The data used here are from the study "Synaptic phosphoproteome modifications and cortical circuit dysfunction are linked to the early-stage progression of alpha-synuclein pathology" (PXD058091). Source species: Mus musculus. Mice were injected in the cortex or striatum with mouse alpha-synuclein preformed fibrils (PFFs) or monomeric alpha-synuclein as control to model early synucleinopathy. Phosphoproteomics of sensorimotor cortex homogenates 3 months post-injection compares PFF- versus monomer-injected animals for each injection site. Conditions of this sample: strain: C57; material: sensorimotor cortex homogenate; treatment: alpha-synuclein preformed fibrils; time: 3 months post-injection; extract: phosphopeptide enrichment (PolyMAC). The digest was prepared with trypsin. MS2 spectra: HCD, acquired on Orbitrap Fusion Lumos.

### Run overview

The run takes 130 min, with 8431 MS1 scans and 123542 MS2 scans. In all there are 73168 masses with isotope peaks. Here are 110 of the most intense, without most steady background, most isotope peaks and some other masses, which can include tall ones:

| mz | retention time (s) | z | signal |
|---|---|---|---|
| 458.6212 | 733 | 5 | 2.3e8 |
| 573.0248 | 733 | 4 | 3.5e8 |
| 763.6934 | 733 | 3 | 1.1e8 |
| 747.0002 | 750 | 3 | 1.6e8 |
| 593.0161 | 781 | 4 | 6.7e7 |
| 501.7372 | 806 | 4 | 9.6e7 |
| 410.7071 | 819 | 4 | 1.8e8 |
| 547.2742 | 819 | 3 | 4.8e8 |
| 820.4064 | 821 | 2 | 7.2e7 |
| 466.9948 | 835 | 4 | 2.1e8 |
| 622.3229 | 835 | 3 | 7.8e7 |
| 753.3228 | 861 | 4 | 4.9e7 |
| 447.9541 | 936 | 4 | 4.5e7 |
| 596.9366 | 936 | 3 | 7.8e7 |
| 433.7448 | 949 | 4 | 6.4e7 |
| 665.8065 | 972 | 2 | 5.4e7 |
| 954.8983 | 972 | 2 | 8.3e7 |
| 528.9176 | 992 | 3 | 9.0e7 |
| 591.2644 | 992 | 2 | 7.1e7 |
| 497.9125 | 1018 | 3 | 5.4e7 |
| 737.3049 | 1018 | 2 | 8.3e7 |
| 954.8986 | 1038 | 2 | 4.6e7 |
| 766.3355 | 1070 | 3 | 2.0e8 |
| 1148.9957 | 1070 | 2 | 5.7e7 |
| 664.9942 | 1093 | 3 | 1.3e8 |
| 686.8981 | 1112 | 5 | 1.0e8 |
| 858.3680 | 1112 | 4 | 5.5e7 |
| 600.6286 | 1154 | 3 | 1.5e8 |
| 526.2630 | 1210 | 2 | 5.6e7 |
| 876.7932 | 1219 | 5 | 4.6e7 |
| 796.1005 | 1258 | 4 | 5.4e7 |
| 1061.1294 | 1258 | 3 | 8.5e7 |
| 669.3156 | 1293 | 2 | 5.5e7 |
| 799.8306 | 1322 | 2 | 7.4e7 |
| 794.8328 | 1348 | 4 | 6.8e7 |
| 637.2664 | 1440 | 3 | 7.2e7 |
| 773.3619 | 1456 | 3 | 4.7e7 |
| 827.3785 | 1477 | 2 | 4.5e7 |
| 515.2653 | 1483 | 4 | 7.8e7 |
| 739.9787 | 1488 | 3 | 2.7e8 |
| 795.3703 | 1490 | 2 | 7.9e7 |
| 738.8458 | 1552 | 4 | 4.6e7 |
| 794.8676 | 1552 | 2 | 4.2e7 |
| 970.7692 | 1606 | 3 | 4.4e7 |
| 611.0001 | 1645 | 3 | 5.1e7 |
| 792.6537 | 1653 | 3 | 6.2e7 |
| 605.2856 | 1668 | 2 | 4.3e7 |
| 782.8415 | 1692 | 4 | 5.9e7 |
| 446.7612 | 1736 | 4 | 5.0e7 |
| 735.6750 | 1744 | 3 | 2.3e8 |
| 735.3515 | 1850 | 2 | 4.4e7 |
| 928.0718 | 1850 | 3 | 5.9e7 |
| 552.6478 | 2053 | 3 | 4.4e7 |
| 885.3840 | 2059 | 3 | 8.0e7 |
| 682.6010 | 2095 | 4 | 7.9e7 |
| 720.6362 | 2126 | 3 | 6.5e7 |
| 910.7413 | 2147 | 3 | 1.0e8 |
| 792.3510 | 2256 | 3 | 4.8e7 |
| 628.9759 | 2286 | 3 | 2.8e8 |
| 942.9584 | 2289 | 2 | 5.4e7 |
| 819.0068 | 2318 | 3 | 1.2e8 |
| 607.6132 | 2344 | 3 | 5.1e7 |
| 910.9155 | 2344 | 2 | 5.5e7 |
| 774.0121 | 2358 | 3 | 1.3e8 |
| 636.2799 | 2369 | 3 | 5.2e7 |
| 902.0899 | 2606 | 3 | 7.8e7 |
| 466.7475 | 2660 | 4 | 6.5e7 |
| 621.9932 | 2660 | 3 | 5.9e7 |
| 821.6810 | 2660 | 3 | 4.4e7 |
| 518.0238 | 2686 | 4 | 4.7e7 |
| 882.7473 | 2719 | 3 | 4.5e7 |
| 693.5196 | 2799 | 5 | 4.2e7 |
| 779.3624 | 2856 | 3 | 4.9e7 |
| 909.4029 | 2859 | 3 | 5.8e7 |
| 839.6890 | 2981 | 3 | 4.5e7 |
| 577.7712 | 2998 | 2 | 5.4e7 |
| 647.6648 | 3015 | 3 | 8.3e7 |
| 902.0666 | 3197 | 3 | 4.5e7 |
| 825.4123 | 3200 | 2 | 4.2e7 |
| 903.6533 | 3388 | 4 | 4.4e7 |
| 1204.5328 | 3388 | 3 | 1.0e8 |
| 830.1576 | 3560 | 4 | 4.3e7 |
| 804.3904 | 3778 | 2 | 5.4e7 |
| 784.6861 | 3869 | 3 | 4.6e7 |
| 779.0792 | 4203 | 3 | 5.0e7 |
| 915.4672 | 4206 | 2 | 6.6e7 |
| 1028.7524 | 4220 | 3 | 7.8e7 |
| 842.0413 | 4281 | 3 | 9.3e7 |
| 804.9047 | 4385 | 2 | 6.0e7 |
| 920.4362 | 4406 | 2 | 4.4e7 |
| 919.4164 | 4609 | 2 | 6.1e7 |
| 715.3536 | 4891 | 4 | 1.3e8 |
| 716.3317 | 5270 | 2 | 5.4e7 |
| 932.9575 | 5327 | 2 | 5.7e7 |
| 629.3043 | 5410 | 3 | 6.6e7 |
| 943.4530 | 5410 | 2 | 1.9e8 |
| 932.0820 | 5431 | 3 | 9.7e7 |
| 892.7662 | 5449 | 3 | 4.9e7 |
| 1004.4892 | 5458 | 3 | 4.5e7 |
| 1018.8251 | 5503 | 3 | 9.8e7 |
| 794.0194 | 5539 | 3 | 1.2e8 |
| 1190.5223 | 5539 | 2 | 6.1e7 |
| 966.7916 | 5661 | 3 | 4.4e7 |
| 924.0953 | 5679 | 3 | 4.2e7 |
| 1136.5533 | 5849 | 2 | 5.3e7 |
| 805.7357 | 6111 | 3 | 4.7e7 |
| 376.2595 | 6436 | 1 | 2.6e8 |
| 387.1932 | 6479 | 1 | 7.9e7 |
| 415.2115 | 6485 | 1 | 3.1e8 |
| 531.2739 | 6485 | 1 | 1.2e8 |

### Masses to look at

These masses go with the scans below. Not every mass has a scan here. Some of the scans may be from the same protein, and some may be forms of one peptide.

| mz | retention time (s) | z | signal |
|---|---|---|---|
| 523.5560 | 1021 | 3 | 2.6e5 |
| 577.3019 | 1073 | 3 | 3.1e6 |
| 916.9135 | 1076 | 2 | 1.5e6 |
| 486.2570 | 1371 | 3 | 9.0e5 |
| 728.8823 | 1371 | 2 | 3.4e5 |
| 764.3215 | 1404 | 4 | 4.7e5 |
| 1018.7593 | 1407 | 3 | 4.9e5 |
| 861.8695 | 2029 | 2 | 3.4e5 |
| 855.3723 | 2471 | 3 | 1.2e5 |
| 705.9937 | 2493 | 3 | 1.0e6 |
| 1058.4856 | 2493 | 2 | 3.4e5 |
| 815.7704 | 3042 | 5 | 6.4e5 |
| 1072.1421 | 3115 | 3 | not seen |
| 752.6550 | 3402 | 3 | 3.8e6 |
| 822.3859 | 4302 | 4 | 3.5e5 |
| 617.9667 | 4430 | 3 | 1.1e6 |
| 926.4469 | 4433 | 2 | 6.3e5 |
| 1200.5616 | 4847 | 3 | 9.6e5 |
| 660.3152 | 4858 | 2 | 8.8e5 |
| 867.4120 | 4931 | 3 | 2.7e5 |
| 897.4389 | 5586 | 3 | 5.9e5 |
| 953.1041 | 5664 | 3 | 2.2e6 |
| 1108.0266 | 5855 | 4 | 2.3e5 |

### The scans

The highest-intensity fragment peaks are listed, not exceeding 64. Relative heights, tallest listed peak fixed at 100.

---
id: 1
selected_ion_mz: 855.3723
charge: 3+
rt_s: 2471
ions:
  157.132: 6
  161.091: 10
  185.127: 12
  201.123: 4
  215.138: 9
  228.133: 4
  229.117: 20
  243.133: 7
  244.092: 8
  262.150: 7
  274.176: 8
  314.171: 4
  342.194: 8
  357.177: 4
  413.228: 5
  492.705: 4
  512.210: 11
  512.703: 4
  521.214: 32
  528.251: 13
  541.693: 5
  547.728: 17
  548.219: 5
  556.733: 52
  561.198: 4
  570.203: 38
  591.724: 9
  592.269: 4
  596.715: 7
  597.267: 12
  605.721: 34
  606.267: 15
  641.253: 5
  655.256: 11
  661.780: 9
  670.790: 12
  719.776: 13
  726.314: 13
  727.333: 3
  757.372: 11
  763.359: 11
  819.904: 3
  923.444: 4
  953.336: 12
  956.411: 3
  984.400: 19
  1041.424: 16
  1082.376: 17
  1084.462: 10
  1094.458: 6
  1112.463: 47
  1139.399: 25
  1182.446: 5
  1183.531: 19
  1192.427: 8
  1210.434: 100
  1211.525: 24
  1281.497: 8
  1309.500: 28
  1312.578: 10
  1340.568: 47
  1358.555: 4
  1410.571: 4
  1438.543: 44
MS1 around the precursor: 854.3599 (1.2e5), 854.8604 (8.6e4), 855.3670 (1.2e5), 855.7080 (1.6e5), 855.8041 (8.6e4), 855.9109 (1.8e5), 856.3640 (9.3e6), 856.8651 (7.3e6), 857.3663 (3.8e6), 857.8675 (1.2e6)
Ions assigned: no ion series assigned
Best match: unidentified

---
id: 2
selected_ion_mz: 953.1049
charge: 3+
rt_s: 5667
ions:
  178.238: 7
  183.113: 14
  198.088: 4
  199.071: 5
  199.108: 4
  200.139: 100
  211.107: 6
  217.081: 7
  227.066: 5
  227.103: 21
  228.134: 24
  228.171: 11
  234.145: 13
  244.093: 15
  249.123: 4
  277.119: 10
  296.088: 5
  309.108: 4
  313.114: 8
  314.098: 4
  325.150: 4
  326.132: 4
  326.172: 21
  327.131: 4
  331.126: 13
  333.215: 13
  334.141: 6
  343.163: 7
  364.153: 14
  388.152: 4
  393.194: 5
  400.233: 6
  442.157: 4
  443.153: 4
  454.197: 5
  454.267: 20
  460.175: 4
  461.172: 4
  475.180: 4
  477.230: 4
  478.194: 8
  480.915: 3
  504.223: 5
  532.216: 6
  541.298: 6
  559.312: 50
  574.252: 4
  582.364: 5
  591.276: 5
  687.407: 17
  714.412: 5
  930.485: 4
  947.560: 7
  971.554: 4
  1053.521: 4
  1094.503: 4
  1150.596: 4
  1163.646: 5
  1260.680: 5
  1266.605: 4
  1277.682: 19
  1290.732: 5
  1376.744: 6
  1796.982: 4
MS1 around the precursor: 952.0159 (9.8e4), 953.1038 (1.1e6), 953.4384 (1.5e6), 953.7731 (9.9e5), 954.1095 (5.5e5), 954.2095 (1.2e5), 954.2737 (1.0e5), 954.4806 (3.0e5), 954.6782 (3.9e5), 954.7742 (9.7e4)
Ions assigned:
| m/z | ion |
|---|---|
| 199.07 | int. SE-H2O |
| 199.11 | int. PE-CO |
| 200.14 | a2 |
| 211.11 | b2-NH3 |
| 217.08 | int. SE |
| 227.10 | int. PE |
| 228.13 | b2 |
| 228.17 | int. VK |
| 234.15 | y2 |
| 244.09 | int. DQ |
| 249.12 | int. EF-CO |
| 277.12 | int. EF |
| 313.11 | int. DQS-H2O |
| 325.15 | b3-H2O |
| 326.13 | b3-NH3 |
| 326.17 | int. PEV |
| 331.13 | int. DQS |
| 333.22 | y3 |
| 334.14 | int. FEG |
| 343.16 | b3 |
| 364.15 | int. SEF |
| 454.20 | b4-NH3 |
| 454.27 | int. KPEV |
| 478.19 | int. NSEF |
| 541.30 | y5-H2O |
| 559.31 | y5 |
| 687.41 | y6 |
| 947.56 | y8 |
| 1163.65 | y10 |
| 1266.61 | y22-H3PO4++ |
| 1277.68 | y11 |
| 1376.74 | y12 |
Best match: NIDQSEFEGFS(ph)FVNSEFLKPEVKS
Conf.: toss-up, 50%
Other possibilities: NIDQS(ph)EFEGFSFVNSEFLKPEVKS - long shot, 35%
The doubt is over which residue is modified.

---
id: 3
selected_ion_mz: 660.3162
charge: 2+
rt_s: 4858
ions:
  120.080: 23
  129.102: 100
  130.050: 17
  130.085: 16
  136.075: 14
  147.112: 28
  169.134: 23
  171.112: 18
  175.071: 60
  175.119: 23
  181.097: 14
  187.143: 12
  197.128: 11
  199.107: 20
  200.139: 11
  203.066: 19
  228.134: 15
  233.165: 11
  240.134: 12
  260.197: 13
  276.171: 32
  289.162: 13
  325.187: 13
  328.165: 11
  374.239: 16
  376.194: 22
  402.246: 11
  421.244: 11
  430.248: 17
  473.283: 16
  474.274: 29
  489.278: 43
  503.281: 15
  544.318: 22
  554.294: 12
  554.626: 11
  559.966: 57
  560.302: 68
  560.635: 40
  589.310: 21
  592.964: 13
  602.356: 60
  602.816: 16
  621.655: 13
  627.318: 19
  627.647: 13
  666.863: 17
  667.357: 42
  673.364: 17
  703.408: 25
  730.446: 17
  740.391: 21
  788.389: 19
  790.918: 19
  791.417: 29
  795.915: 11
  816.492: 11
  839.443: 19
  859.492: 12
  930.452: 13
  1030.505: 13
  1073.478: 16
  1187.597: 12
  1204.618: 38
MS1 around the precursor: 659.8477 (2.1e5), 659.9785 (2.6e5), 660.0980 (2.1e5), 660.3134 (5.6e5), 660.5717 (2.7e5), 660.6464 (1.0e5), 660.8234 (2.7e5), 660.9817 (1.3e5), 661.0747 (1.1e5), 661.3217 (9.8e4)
Ions assigned: no ion series assigned
Best match: unidentified
Several fragments fit a peptide of similar m/z: AGPVQVLIVKDDHSFELDEAALNR/4 at m/z 659.85, with y1 175.12, y2 289.16, b4 325.19, y3 402.25, y4 473.28, y5 544.32, y6 673.36, y7 788.39

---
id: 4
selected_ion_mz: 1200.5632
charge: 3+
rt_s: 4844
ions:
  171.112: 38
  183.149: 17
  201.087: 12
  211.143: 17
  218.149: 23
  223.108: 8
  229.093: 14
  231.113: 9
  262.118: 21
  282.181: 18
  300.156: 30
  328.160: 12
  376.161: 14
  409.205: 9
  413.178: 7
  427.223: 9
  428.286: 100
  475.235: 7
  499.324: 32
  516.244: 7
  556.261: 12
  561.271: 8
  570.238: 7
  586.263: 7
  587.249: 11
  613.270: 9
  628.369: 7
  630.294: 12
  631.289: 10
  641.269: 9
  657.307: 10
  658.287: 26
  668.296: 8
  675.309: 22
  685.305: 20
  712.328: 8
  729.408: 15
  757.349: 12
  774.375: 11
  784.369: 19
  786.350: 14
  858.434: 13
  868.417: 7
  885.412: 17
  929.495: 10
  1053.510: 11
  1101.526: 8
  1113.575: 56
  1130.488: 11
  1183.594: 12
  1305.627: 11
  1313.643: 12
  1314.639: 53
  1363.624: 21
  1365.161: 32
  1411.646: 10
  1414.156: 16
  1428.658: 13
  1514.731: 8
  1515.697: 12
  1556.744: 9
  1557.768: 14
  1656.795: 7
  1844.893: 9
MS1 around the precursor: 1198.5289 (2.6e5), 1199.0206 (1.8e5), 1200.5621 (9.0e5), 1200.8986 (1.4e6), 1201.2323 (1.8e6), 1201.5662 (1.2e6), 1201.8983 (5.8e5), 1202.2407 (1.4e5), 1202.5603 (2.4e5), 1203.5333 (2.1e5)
Ions assigned:
| m/z | ion |
|---|---|
| 171.11 | b2 |
| 183.15 | int. PL-CO |
| 201.09 | int. AE |
| 211.14 | int. PL |
| 218.15 | y2 |
| 229.09 | int. NN |
| 262.12 | int. FN |
| 282.18 | int. APL |
| 300.16 | b3 |
| 328.16 | int. NNV |
| 376.16 | int. FNN |
| 428.29 | y4 |
| 499.32 | y5 |
| 556.26 | int. PLSEE |
| 561.27 | b5 |
| 628.37 | y6 |
| 657.31 | b6-H2O |
| 658.29 | b6-NH3 |
| 675.31 | b6 |
| 685.31 | int. PLSEEE |
| 729.41 | y7 |
| 757.35 | b7-NH3 |
| 774.38 | b7 |
| 929.50 | y9 |
| 1113.58 | y11 |
| 1313.64 | y13-H3PO4 |
| 1428.66 | y14-H3PO4 |
| 1556.74 | y15-H3PO4 |
Best match: VAEFNNVTPLSEEEVTSVKDMS(ph)PSAETEAPLAK
Conf.: very likely, 90%

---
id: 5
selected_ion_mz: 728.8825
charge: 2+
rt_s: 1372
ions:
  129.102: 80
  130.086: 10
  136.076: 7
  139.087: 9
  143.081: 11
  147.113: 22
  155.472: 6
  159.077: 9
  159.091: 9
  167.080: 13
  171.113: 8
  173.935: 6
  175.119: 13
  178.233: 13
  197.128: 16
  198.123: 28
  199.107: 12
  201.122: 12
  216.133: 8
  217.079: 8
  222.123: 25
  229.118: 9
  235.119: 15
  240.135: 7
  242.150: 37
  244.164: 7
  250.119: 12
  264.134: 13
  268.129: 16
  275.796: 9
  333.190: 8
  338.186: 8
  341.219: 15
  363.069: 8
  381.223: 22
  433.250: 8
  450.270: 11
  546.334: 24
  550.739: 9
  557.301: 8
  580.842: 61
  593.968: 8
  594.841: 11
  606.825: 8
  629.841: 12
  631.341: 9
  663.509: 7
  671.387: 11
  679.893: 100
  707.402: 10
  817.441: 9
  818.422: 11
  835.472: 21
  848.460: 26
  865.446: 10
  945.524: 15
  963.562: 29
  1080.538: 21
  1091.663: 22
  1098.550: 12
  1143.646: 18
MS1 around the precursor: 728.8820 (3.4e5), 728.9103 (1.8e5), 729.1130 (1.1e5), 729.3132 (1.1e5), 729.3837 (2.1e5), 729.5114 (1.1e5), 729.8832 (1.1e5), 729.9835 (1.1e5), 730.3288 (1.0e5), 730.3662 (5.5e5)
Ions assigned:
| m/z | ion |
|---|---|
| 129.10 | y1-H2O |
| 130.09 | y1-NH3 |
| 147.11 | y1 |
| 171.11 | a2 |
| 199.11 | b2 |
| 268.13 | b3-H3PO4 |
| 433.25 | y4-NH3 |
| 450.27 | y4 |
| 546.33 | y10++ |
| 557.30 | b11-H3PO4++ |
| 580.84 | y11-H3PO4++ |
| 629.84 | y11++ |
| 679.89 | prec-H3PO4++ |
| 707.40 | y7 |
| 817.44 | y8-H2O |
| 835.47 | y8 |
| 963.56 | y9 |
| 1091.66 | y10 |
Best match: TPS(ph)KKQTGVFGVK
Conf.: near certain, 98%

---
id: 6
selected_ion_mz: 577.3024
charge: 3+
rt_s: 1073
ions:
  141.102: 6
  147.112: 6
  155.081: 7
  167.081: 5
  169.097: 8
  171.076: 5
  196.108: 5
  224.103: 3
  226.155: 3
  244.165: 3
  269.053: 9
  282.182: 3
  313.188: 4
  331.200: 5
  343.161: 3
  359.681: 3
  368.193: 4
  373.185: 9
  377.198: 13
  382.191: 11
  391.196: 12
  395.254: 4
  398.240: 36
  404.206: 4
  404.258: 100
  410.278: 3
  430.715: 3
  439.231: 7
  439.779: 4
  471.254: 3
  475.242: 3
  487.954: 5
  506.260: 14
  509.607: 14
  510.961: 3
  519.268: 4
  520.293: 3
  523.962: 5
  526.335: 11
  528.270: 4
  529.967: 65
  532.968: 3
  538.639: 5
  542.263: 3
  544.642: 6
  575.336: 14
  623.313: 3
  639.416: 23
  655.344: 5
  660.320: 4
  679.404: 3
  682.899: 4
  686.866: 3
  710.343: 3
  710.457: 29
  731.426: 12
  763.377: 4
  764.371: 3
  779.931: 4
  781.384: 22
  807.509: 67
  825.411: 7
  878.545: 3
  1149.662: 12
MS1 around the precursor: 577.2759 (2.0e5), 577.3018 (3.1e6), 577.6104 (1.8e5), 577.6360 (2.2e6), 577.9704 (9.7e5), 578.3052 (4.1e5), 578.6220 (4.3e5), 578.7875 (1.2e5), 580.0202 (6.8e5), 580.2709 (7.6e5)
Ions assigned:
| m/z | ion |
|---|---|
| 141.10 | int. AP-CO |
| 147.11 | y1 |
| 155.08 | int. PG |
| 169.10 | int. AP |
| 171.08 | b2-H3PO4 |
| 226.16 | y2-H2O |
| 244.17 | y2 |
| 269.05 | b2 |
| 282.18 | int. PAL |
| 313.19 | int. PSK |
| 343.16 | int. PSSA |
| 398.24 | y4 |
| 404.26 | y8++ |
| 410.28 | int. PALK |
| 439.78 | y9++ |
| 487.95 | y15+++ |
| 526.34 | y5 |
| 544.64 | prec-H3PO4+++ |
| 575.34 | y12++ |
| 639.42 | y6 |
| 682.90 | y14++ |
| 710.46 | y7 |
| 731.43 | y15++ |
| 807.51 | y8 |
| 825.41 | b9-H3PO4 |
| 878.55 | y9 |
| 1149.66 | y12 |
Best match: TS(ph)PSKPSSAPALKPGPK
Conf.: very likely, 90%
Other possibilities: T(ph)SPSKPSSAPALKPGPK - long shot, 10%
The doubt is over which residue is modified.

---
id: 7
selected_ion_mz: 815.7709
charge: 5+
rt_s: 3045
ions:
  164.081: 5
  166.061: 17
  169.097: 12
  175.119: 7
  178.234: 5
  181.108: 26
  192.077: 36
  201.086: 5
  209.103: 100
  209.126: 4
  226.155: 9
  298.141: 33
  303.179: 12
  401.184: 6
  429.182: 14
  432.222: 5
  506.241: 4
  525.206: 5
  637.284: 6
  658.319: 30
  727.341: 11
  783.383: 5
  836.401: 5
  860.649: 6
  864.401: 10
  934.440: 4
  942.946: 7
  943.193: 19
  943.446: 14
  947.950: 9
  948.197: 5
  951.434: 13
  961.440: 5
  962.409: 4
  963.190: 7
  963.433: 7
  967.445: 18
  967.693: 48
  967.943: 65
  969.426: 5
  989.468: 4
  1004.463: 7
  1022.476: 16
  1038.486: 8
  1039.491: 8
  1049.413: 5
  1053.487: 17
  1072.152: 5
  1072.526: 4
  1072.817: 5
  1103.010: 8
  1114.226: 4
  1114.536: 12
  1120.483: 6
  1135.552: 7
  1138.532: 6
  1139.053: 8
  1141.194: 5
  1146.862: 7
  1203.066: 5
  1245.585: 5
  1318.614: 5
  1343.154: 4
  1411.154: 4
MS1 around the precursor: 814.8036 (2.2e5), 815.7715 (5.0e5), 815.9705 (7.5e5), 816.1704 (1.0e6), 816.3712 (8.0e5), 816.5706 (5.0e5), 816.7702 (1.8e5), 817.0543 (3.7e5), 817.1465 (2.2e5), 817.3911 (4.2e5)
Ions assigned:
| m/z | ion |
|---|---|
| 175.12 | y1 |
| 181.11 | a2 |
| 209.10 | b2 |
| 298.14 | int. PAE |
| 303.18 | y2 |
| 429.18 | int. PAEM |
| 432.22 | y3 |
| 506.24 | b5 |
| 525.21 | y8++ |
| 637.28 | b6 |
| 658.32 | y5 |
| 727.34 | y6-H3PO4 |
| 864.40 | b16++ |
| 951.43 | y8-H3PO4 |
| 961.44 | y25+++ |
| 1022.48 | y9-H3PO4 |
| 1038.49 | b29+++ |
| 1049.41 | y8 |
| 1135.55 | y10-H3PO4 |
| 1146.86 | y30+++ |
Best match: AHPAEMPKEDSTTFANREDSVVAETQLASHS(ph)PEEQR
Conf.: very likely, 85%
Other possibilities: something unlisted - long shot, 15%

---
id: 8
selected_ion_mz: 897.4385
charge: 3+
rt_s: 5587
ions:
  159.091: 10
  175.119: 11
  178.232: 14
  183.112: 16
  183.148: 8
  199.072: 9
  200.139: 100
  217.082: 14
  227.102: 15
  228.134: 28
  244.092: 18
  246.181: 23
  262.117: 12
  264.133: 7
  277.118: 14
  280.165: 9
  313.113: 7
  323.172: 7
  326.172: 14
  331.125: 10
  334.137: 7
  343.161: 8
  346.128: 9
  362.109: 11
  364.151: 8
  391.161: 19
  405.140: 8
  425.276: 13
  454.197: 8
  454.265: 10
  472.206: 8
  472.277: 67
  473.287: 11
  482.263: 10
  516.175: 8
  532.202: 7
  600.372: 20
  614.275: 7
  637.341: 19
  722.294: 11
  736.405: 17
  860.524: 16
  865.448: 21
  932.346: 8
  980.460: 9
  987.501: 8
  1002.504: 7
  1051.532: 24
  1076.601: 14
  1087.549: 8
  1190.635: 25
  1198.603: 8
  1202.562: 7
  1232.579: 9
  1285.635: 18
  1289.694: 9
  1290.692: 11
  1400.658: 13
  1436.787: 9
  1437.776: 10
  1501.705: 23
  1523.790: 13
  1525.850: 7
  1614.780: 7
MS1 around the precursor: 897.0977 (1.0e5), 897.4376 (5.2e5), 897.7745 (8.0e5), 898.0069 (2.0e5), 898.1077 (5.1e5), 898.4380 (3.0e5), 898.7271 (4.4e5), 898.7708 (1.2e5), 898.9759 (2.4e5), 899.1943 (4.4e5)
Ions assigned:
| m/z | ion |
|---|---|
| 200.14 | a2 |
| 228.13 | b2 |
| 246.18 | y2 |
| 313.11 | int. DQS-H2O |
| 326.17 | int. PEV |
| 331.13 | int. DQS |
| 334.14 | int. FEG |
| 343.16 | b3 |
| 364.15 | int. SEF |
| 454.20 | b4-NH3 |
| 454.27 | y4-H2O |
| 472.28 | y4 |
| 600.37 | y5 |
| 860.52 | y7 |
| 1002.50 | y17++ |
| 1076.60 | y9 |
| 1190.64 | y10 |
| 1289.69 | y11 |
| 1290.69 | y11 isotope |
| 1436.79 | y12 |
| 1523.79 | y13 |
Best match: NIDQSEFEGFSFVNSEFLKPEVK
Conf.: near certain, 99%

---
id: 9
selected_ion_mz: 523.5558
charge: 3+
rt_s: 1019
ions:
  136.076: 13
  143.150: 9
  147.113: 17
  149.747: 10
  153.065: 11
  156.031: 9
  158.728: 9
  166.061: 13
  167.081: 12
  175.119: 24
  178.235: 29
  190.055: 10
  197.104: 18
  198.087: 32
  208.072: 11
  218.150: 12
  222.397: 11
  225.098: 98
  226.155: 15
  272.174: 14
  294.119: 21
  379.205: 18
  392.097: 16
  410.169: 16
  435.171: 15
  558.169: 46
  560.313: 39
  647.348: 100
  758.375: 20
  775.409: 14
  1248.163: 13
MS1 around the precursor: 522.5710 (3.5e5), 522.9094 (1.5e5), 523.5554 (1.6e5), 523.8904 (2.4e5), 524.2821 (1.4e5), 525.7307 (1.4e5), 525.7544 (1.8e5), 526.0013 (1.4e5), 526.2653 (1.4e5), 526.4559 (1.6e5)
Ions assigned:
| m/z | ion |
|---|---|
| 175.12 | y1 |
| 197.10 | a2 |
| 225.10 | b2 |
| 294.12 | b3-H3PO4 |
| 379.21 | y7-H2O++ |
| 392.10 | b3 |
| 558.17 | b5-H2O |
| 560.31 | y5 |
| 647.35 | y6 |
| 758.38 | y7-NH3 |
| 775.41 | y7 |
Best match: SHS(ph)PSMSQSGSQLR
Conf.: very likely, 90%

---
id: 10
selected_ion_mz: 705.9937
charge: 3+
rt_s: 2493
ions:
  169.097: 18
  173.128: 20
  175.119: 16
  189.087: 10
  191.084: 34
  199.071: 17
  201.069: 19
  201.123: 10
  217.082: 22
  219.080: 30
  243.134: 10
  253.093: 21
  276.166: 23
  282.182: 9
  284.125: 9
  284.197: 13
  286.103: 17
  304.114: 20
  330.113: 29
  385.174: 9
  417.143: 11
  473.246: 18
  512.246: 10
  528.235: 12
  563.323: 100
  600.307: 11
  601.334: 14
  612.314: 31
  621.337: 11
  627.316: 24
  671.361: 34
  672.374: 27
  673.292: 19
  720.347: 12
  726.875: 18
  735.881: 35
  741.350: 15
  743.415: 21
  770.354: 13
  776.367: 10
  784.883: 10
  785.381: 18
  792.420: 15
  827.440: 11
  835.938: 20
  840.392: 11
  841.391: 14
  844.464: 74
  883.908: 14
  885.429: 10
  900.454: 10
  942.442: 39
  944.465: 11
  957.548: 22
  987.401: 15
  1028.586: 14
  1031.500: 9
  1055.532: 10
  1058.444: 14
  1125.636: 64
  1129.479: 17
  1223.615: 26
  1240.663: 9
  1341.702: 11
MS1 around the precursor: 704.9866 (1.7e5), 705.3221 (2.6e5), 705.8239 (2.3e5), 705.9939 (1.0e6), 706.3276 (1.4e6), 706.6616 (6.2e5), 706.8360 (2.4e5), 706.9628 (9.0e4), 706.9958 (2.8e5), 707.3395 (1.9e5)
Ions assigned:
| m/z | ion |
|---|---|
| 169.10 | int. PA |
| 173.13 | int. SL-CO |
| 175.12 | y1 |
| 189.09 | int. SE-CO |
| 191.08 | a2 |
| 199.07 | int. SE-H2O |
| 201.07 | b2-H2O |
| 201.12 | int. SL |
| 217.08 | int. SE |
| 219.08 | b2 |
| 243.13 | int. LE |
| 276.17 | y2 |
| 282.18 | int. PAI |
| 284.13 | int. DPA |
| 286.10 | int. SES-H2O |
| 304.11 | int. SES |
| 330.11 | b3-H2O |
| 385.17 | int. TDPA |
| 417.14 | b4-H2O |
| 473.25 | y4-H3PO4 |
| 563.32 | y11-H3PO4++ |
| 612.31 | y11++ |
| 671.36 | y13-H3PO4++ |
| 672.37 | y6-H3PO4 |
| 720.35 | y13++ |
| 735.88 | y14-H3PO4++ |
| 743.42 | y7-H3PO4 |
| 770.35 | y6 |
| 792.42 | y15-H3PO4++ |
| 835.94 | y16-H3PO4++ |
| 841.39 | y7 |
| 844.46 | y8-H3PO4 |
| 900.45 | y17-H3PO4++ |
| 942.44 | y8 |
| 957.55 | y9-H3PO4 |
| 1028.59 | y10-H3PO4 |
| 1055.53 | y9 |
| 1125.64 | y11-H3PO4 |
| 1223.62 | y11 |
| 1240.66 | y12-H3PO4 |
| 1341.70 | y13-H3PO4 |
Best match: MSESLETDPAITAAKQS(ph)TR
Conf.: very likely, 95%

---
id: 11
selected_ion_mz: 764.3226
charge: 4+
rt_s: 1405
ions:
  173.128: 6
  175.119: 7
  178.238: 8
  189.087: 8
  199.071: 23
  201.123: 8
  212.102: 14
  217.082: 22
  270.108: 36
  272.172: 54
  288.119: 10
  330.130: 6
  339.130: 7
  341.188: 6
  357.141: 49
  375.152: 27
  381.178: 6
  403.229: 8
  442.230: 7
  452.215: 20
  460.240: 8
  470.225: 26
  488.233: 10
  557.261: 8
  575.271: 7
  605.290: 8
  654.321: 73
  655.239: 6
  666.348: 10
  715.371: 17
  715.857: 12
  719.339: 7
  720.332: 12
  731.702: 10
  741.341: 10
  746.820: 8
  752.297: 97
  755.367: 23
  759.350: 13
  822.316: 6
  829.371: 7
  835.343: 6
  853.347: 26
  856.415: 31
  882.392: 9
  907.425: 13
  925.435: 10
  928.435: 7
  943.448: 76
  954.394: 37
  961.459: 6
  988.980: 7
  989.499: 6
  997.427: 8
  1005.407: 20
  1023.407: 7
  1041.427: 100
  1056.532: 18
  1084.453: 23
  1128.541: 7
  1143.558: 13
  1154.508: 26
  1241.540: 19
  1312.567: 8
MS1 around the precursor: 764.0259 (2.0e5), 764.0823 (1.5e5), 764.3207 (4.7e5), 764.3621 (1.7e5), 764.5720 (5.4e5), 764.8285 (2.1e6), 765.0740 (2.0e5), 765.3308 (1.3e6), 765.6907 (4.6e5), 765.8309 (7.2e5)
Ions assigned:
| m/z | ion |
|---|---|
| 201.12 | y2-NH3 |
| 403.23 | y4 |
| 605.29 | y6 |
| 719.34 | y7 |
| 822.32 | b15-NH3++ |
| 882.39 | y8 |
| 997.43 | y9 |
| 1084.45 | y10 |
Best match: QET(ph)PDHPKEGASSSEPNVSDYNSDNAAK
Conf.: long shot, 30%
Other possibilities: QETPDHPKEGASSS(ph)EPNVSDYNSDNAAK - long shot, 10%; QETPDHPKEGAS(ph)SSEPNVSDYNSDNAAK - long shot, 5%; QETPDHPKEGASS(ph)SEPNVSDYNSDNAAK - long shot, 5%; something unlisted - toss-up, 50%
The doubt is over which residue is modified.

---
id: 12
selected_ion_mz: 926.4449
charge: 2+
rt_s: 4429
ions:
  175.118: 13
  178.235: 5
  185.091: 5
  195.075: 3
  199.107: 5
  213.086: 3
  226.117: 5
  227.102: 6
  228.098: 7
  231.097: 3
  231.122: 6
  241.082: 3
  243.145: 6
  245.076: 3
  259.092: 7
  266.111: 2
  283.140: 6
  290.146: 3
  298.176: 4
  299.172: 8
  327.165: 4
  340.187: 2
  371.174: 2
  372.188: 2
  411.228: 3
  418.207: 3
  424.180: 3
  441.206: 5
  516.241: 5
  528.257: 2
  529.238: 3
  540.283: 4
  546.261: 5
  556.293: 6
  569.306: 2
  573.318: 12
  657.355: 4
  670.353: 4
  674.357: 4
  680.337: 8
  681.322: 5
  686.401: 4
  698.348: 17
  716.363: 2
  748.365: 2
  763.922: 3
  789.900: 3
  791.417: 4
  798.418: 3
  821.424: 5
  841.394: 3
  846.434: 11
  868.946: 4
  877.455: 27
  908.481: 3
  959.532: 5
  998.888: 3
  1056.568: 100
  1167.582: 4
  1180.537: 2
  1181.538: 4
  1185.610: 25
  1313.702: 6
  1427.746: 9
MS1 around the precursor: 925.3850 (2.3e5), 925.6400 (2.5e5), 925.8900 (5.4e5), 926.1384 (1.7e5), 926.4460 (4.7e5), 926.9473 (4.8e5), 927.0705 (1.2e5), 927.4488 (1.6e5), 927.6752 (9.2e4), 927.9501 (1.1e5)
Ions assigned:
| m/z | ion |
|---|---|
| 175.12 | y1 |
| 199.11 | int. EP-CO |
| 227.10 | int. EP |
| 228.10 | b3-H3PO4 |
| 243.15 | int. NK |
| 327.17 | b4-H3PO4 |
| 340.19 | int. EPI |
| 371.17 | int. PIC(cam) |
| 372.19 | int. NKE |
| 441.21 | b5-H3PO4 |
| 556.29 | y5-NH3 |
| 569.31 | b6-H3PO4 |
| 573.32 | y5 |
| 657.36 | y11++ |
| 686.40 | y6 |
| 698.35 | b7-H3PO4 |
| 798.42 | y14-H3PO4++ |
| 846.43 | y7 |
| 877.46 | prec-H3PO4++ |
| 908.48 | b9-H3PO4 |
| 1056.57 | y9 |
| 1185.61 | y10 |
| 1313.70 | y11 |
| 1427.75 | y12 |
Best match: SAS(ph)VNKEPIC(cam)LPGIMR
Conf.: toss-up, 60%
Other possibilities: S(ph)ASVNKEPIC(cam)LPGIMR - long shot, 35%
The doubt is over which residue is modified.

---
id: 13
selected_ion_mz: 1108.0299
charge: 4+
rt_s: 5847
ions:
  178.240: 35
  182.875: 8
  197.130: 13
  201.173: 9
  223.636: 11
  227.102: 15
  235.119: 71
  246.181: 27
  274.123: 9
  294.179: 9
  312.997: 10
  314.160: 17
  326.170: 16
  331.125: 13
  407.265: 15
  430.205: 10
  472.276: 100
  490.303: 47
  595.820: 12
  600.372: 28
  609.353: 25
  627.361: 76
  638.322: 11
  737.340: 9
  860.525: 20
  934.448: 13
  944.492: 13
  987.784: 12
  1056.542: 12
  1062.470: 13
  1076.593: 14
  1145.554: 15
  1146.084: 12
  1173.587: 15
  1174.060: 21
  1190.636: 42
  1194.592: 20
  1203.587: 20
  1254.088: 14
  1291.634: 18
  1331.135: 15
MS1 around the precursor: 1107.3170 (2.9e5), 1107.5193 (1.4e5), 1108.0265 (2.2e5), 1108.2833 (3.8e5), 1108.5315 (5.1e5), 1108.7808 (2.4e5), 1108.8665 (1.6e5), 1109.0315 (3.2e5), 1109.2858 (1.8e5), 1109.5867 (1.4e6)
Ions assigned:
| m/z | ion |
|---|---|
| 197.13 | int. PV |
| 227.10 | int. PE |
| 235.12 | b2 |
| 246.18 | y2 |
| 294.18 | int. PPV |
| 314.16 | b3-H2O |
| 326.17 | int. PEV |
| 331.13 | int. DQS |
| 407.27 | int. PPVL |
| 472.28 | y4 |
| 595.82 | y10++ |
| 600.37 | y5 |
| 627.36 | b6-H3PO4 |
| 860.53 | y7 |
| 1076.59 | y9 |
| 1190.64 | y10 |
| 1331.14 | b23-H2O++ |
Best match: HPPVLT(ph)PPDQEVIRNIDQSEFEGFS(ph)FVNSEFLKPEVK
Conf.: long shot, 30%
Other possibilities: HPPVLT(ph)PPDQEVIRNIDQS(ph)EFEGFSFVNSEFLKPEVK - long shot, 30%; something unlisted - toss-up, 40%
The doubt is over which residue is modified.

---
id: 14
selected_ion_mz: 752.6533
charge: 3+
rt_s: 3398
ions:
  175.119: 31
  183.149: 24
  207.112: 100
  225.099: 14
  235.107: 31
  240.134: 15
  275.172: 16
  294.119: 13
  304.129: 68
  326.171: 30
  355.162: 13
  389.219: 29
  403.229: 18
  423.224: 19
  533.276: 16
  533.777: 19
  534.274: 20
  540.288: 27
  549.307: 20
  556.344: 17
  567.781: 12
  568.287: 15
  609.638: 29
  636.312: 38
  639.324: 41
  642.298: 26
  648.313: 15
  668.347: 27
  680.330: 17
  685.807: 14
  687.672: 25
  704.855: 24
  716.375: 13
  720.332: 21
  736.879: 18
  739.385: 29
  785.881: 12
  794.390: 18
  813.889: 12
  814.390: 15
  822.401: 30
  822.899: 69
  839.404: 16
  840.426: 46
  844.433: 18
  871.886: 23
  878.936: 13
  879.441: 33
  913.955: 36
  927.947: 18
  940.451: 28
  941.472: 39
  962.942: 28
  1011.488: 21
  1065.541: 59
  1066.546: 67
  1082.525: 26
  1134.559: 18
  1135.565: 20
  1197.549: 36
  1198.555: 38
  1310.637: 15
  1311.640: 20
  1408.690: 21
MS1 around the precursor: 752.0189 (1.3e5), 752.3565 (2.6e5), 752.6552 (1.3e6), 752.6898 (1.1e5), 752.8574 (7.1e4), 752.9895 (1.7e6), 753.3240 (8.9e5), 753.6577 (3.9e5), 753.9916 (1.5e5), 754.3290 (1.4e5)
Ions assigned:
| m/z | ion |
|---|---|
| 175.12 | y1 |
| 207.11 | a2 |
| 235.11 | b2 |
| 304.13 | b3-H3PO4 |
| 403.23 | y3 |
| 533.28 | y9++ |
| 533.78 | y9++ isotope |
| 540.29 | y4 |
| 567.78 | y10-H3PO4++ |
| 568.29 | y10-H3PO4++ isotope |
| 636.31 | y11-H3PO4++ |
| 668.35 | y5 |
| 739.39 | y6 |
| 822.40 | y15-H3PO4++ |
| 840.43 | y7 |
| 878.94 | y16-H3PO4++ |
| 1065.54 | y9 |
| 1066.55 | y9 isotope |
| 1134.56 | y10-H3PO4 |
| 1135.57 | y10-H3PO4 isotope |
Best match: SFS(ph)LGDLSHS(ph)PQTAQHVER
Conf.: very likely, 90%
Other possibilities: S(ph)FSLGDLSHS(ph)PQTAQHVER - long shot, 5%
The doubt is over which residue is modified.

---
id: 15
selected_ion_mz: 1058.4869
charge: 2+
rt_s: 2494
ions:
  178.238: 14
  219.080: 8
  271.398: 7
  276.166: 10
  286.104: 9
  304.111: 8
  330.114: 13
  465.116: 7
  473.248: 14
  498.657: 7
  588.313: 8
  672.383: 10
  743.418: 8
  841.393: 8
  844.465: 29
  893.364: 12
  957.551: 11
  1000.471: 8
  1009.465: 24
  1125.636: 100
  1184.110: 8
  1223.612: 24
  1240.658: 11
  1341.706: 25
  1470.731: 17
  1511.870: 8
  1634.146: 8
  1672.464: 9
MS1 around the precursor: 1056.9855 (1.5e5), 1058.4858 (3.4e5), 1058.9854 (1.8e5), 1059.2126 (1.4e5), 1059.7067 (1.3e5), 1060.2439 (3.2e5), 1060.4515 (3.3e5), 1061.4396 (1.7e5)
The same neutral mass as scan 10, at another charge and at about the same time. The peaks in common include scan 10's b2, y2, y7 and y11.
Ions assigned:
| m/z | ion |
|---|---|
| 219.08 | b2 |
| 276.17 | y2 |
| 286.10 | int. SES-H2O |
| 304.11 | int. SES |
| 330.11 | b3-H2O |
| 473.25 | y4-H3PO4 |
| 672.38 | y6-H3PO4 |
| 743.42 | y7-H3PO4 |
| 841.39 | y7 |
| 844.47 | y8-H3PO4 |
| 957.55 | y9-H3PO4 |
| 1125.64 | y11-H3PO4 |
| 1223.61 | y11 |
| 1240.66 | y12-H3PO4 |
| 1341.71 | y13-H3PO4 |
Best match: MSESLETDPAITAAKQS(ph)TR
Conf.: very likely, 90%
Other possibilities: MSESLETDPAITAAKQST(ph)R - long shot, 10%
The doubt is over which residue is modified.

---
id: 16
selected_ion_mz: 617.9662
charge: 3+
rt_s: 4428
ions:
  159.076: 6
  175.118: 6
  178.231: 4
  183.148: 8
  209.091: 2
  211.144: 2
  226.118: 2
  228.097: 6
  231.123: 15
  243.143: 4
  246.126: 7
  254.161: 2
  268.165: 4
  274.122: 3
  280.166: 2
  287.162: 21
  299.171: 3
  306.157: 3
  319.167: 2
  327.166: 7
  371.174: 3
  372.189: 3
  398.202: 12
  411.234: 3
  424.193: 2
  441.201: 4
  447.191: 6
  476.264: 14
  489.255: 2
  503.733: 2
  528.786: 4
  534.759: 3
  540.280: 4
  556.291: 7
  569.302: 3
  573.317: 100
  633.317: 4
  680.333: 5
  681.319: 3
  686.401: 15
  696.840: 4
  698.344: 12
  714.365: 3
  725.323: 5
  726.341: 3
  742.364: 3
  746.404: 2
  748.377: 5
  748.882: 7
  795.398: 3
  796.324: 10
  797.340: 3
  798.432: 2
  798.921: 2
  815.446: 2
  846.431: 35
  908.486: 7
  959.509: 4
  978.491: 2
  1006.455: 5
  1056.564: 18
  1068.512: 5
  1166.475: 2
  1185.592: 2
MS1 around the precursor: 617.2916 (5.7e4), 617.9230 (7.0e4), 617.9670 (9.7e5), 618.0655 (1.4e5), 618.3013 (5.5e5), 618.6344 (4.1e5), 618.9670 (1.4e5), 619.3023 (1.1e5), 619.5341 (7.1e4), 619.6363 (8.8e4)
Ions assigned:
| m/z | ion |
|---|---|
| 159.08 | b2 |
| 175.12 | y1 |
| 183.15 | int. PI-CO |
| 211.14 | int. PI |
| 228.10 | b3-H3PO4 |
| 243.14 | int. NK |
| 246.13 | int. IC(cam)-CO |
| 268.17 | int. LPG |
| 274.12 | int. IC(cam) |
| 287.16 | y5++ |
| 306.16 | y2 |
| 327.17 | b4-H3PO4 |
| 371.17 | int. PIC(cam) |
| 372.19 | int. NKE |
| 398.20 | b8-H3PO4++ |
| 441.20 | b5-H3PO4 |
| 447.19 | b8++ |
| 476.26 | y4 |
| 503.73 | b9++ |
| 528.79 | y9++ |
| 534.76 | b10-H3PO4++ |
| 556.29 | y5-NH3 |
| 569.30 | b6-H3PO4 |
| 573.32 | y5 |
| 686.40 | y6 |
| 698.34 | b7-H3PO4 |
| 714.37 | y12++ |
| 795.40 | b8-H3PO4 |
| 796.32 | b7 |
| 798.43 | y14-H3PO4++ |
| 846.43 | y7 |
| 908.49 | b9-H3PO4 |
| 959.51 | y8 |
| 1006.46 | b9 |
| 1056.56 | y9 |
| 1068.51 | b10-H3PO4 |
| 1166.48 | b10 |
| 1185.59 | y10 |
Best match: SAS(ph)VNKEPIC(cam)LPGIMR
Conf.: very likely, 95%

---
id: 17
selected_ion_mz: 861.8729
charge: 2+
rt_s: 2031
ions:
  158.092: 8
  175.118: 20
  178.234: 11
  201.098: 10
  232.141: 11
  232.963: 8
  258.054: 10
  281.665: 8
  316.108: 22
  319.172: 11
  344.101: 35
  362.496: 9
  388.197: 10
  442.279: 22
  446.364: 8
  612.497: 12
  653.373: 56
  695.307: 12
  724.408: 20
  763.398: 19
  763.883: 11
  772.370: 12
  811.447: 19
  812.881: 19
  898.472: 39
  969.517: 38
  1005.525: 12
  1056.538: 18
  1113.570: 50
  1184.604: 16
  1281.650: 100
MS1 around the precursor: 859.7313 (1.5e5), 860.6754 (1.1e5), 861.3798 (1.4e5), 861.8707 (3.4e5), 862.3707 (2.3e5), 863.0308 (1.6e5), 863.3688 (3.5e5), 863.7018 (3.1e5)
Ions assigned:
| m/z | ion |
|---|---|
| 158.09 | y1-NH3 |
| 175.12 | y1 |
| 232.14 | y2 |
| 344.10 | b3-H3PO4 |
| 442.28 | y4 |
| 653.37 | y6 |
| 724.41 | y7 |
| 811.45 | y8 |
| 812.88 | prec-H3PO4++ |
| 898.47 | y9 |
| 969.52 | y10 |
| 1056.54 | y11 |
| 1113.57 | y12 |
| 1184.60 | y13 |
| 1281.65 | y14 |
Best match: NS(ph)C(cam)PAGSASSAPNPLGR
Conf.: near certain, 99%

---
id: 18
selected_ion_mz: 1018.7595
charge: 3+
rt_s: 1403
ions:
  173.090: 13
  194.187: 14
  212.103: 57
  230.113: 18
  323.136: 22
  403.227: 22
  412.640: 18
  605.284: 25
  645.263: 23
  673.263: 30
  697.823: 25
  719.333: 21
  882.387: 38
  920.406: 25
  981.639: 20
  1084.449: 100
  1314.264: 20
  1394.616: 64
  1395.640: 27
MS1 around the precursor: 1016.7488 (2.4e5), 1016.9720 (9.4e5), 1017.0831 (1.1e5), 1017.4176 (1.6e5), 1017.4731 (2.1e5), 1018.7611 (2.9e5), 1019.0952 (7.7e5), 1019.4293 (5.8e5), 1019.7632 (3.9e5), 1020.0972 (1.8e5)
Ions assigned:
| m/z | ion |
|---|---|
| 212.10 | int. PN |
| 230.11 | a2 |
| 403.23 | y4 |
| 605.28 | y6 |
| 697.82 | y13++ |
| 719.33 | y7 |
| 882.39 | y8 |
| 1084.45 | y10 |
| 1394.62 | y13 |
Best match: QET(ph)PDHPKEGASSSEPNVSDYNSDNAAK
Conf.: long shot, 25%
Other possibilities: QETPDHPKEGASS(ph)SEPNVSDYNSDNAAK - long shot, 10%; QETPDHPKEGAS(ph)SSEPNVSDYNSDNAAK - long shot, 10%; QETPDHPKEGASSS(ph)EPNVSDYNSDNAAK - long shot, 10%; something unlisted - toss-up, 45%
The doubt is over which residue is modified.

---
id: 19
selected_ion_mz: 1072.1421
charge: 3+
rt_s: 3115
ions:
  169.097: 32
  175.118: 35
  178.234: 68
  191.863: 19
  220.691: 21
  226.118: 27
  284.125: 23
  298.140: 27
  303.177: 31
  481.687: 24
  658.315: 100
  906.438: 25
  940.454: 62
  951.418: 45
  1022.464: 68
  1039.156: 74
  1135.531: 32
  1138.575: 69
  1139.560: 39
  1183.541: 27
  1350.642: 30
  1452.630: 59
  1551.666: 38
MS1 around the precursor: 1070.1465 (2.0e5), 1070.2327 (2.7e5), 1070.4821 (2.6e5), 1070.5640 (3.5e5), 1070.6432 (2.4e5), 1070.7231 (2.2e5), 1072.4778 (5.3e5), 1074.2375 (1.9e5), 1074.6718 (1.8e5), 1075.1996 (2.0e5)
Ions assigned:
| m/z | ion |
|---|---|
| 175.12 | y1 |
| 303.18 | y2 |
| 481.69 | y7++ |
| 658.32 | y5 |
| 951.42 | y8-H3PO4 |
| 1022.46 | b9 |
| 1039.16 | prec-H3PO4+++ |
| 1135.53 | y10-H3PO4 |
| 1452.63 | b13 |
| 1551.67 | b14 |
Best match: EDSTTFANREDSVVAETQLASHS(ph)PEEQR via the M+1 peak
Conf.: likely, 80%
Other possibilities: EDSTTFAN(deam)REDSVVAETQLASHS(ph)PEEQR - long shot, 5%; something unlisted - long shot, 15%
Either deamidation, or the instrument picked a heavier isotope.

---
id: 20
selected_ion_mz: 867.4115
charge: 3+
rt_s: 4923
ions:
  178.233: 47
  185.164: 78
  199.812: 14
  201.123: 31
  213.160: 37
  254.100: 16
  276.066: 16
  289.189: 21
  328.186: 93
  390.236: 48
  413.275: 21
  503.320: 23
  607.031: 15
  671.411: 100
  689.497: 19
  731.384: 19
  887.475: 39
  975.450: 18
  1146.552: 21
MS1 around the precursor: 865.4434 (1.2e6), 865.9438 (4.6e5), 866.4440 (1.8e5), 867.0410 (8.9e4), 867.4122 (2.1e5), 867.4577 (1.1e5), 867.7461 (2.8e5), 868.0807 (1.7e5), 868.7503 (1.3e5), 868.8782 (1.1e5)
Ions assigned:
| m/z | ion |
|---|---|
| 185.16 | a2 |
| 201.12 | y2-NH3 |
| 213.16 | b2 |
| 276.07 | int. C(cam)D |
| 289.19 | y3 |
| 328.19 | b3 |
| 390.24 | y4 |
| 503.32 | y5 |
| 671.41 | y7 |
| 887.48 | y9 |
Best match: LVDIIC(cam)DKMSES(ph)LETDPAITAAK
Conf.: toss-up, 60%
Other possibilities: LVDIIC(cam)DKMS(ph)ESLETDPAITAAK - long shot, 25%; something unlisted - long shot, 15%
The doubt is over which residue is modified.

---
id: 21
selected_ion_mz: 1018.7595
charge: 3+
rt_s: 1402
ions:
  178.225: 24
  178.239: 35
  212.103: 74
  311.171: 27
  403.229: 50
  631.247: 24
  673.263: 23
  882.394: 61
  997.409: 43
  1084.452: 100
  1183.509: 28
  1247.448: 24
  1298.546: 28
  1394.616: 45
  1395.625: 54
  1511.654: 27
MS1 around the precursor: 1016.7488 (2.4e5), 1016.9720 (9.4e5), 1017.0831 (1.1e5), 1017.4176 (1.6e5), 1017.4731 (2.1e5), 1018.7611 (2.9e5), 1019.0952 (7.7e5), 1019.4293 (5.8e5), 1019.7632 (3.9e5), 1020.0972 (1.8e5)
Ions assigned:
| m/z | ion |
|---|---|
| 212.10 | int. PN |
| 311.17 | int. PNV |
| 403.23 | y4 |
| 882.39 | y8 |
| 1084.45 | y10 |
| 1394.62 | y13 |
| 1395.63 | y13 isotope |
Best match: QET(ph)PDHPKEGASSSEPNVSDYNSDNAAK
Conf.: long shot, 25%
Other possibilities: QETPDHPKEGASS(ph)SEPNVSDYNSDNAAK - long shot, 10%; QETPDHPKEGAS(ph)SSEPNVSDYNSDNAAK - long shot, 10%; QETPDHPKEGASSS(ph)EPNVSDYNSDNAAK - long shot, 10%; something unlisted - toss-up, 45%
The doubt is over which residue is modified.

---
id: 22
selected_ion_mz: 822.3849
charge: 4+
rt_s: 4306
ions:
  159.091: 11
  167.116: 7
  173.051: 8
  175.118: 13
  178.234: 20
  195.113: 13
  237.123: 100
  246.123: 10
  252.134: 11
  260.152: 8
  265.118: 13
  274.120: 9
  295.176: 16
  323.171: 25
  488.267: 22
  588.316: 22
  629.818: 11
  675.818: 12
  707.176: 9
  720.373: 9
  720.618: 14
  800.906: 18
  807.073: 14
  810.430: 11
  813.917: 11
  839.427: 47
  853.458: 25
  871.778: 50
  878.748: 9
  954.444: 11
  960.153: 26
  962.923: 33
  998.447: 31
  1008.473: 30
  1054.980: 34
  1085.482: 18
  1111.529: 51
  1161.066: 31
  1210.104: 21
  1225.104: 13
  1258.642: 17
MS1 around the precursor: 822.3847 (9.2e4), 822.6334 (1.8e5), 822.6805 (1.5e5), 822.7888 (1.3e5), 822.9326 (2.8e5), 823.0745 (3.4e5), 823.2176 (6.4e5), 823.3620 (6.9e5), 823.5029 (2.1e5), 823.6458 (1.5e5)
Ions assigned:
| m/z | ion |
|---|---|
| 159.09 | immonium W |
| 175.12 | y1 |
| 237.12 | a2 |
| 246.12 | int. SW-CO |
| 265.12 | b2 |
| 274.12 | int. SW |
| 488.27 | y8++ |
| 675.82 | y11++ |
| 878.75 | y23+++ |
| 962.92 | y16++ |
| 998.45 | y17++ |
| 1054.98 | y18++ |
| 1111.53 | y19++ |
| 1161.07 | y20++ |
| 1225.10 | y21++ |
Best match: TYSWDNAQVILAGNKC(cam)DMEDERVVSTER
Conf.: very likely, 90%

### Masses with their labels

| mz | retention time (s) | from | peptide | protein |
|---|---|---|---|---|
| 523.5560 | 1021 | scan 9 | SHS(ph)PSMSQSGSQLR | Lmo7 |
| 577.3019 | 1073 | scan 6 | TS(ph)PSKPSSAPALKPGPK (site uncertain) | Map4 |
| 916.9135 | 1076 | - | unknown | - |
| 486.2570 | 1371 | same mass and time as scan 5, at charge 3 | TPS(ph)KKQTGVFGVK | Abr |
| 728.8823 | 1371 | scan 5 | TPS(ph)KKQTGVFGVK | Abr |
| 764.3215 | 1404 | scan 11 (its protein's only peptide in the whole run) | QET(ph)PDHPKEGASSSEPNVSDYNSDNAAK (only a guess) | Dgkg, if the peptide is right (rests on one peptide) |
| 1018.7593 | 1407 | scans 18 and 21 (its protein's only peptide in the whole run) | QET(ph)PDHPKEGASSSEPNVSDYNSDNAAK (only a guess) | Dgkg, if the peptide is right (rests on one peptide) |
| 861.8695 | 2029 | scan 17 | NS(ph)C(cam)PAGSASSAPNPLGR | Ccdc177 |
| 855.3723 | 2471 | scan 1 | unknown | - |
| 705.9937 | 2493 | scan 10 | MSESLETDPAITAAKQS(ph)TR | Rab3c |
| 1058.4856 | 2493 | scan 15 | MSESLETDPAITAAKQS(ph)TR (site uncertain) | Rab3c |
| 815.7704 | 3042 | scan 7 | AHPAEMPKEDSTTFANREDSVVAETQLASHS(ph)PEEQR | Lmo7 |
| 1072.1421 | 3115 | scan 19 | EDSTTFANREDSVVAETQLASHS(ph)PEEQR via the M+1 peak (uncertain) | Lmo7 |
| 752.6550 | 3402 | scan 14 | SFS(ph)LGDLSHS(ph)PQTAQHVER (site uncertain) | Ccdc177 |
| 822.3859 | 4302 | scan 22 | TYSWDNAQVILAGNKC(cam)DMEDERVVSTER | Rab3c |
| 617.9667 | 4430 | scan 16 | SAS(ph)VNKEPIC(cam)LPGIMR | Lmo7 |
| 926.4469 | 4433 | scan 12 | SAS(ph)VNKEPIC(cam)LPGIMR (site uncertain) | Lmo7 |
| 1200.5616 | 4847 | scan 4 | VAEFNNVTPLSEEEVTSVKDMS(ph)PSAETEAPLAK | Map4 |
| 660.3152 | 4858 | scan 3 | unknown | - |
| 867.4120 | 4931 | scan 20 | LVDIIC(cam)DKMSES(ph)LETDPAITAAK (site uncertain) | Rab3c |
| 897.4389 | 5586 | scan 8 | NIDQSEFEGFSFVNSEFLKPEVK | Prkcb |
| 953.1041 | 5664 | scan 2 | NIDQSEFEGFS(ph)FVNSEFLKPEVKS (site uncertain) | Prkcb |
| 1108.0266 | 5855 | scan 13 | HPPVLT(ph)PPDQEVIRNIDQSEFEGFS(ph)FVNSEFLKPEVK (only a guess) | Prkcb, if the peptide is right |

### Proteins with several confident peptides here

- Scans 2 and 8: 2 peptides of Isoform Beta-II of Protein kinase C beta type (Prkcb, P68404-2). These scans cover residues 650-673 of its 673 residues. Scan 13 may belong here too.
- Scans 4 and 6: 2 peptides of Microtubule-associated protein 4 (Map4, P27546). These scans cover residues 496-528 and 759-775 of its 1125 residues.
- Scans 7, 9, 12, 16 and 19: 4 peptides of LIM domain only 7 (Lmo7, A0AAQ4VMW3). These scans cover residues 783-818, 1528-1543 and 1621-1634 of its 1713 residues.
- Scans 10, 15, 20 and 22: 3 peptides of Ras-related protein Rab-3C (Rab3c, P62823). These scans cover residues 130-157 and 187-213 of its 227 residues.
- Scans 14 and 17: 2 peptides of Coiled-coil domain-containing protein 177 (Ccdc177, Q3UHB8). These scans cover residues 272-288 and 301-319 of its 706 residues.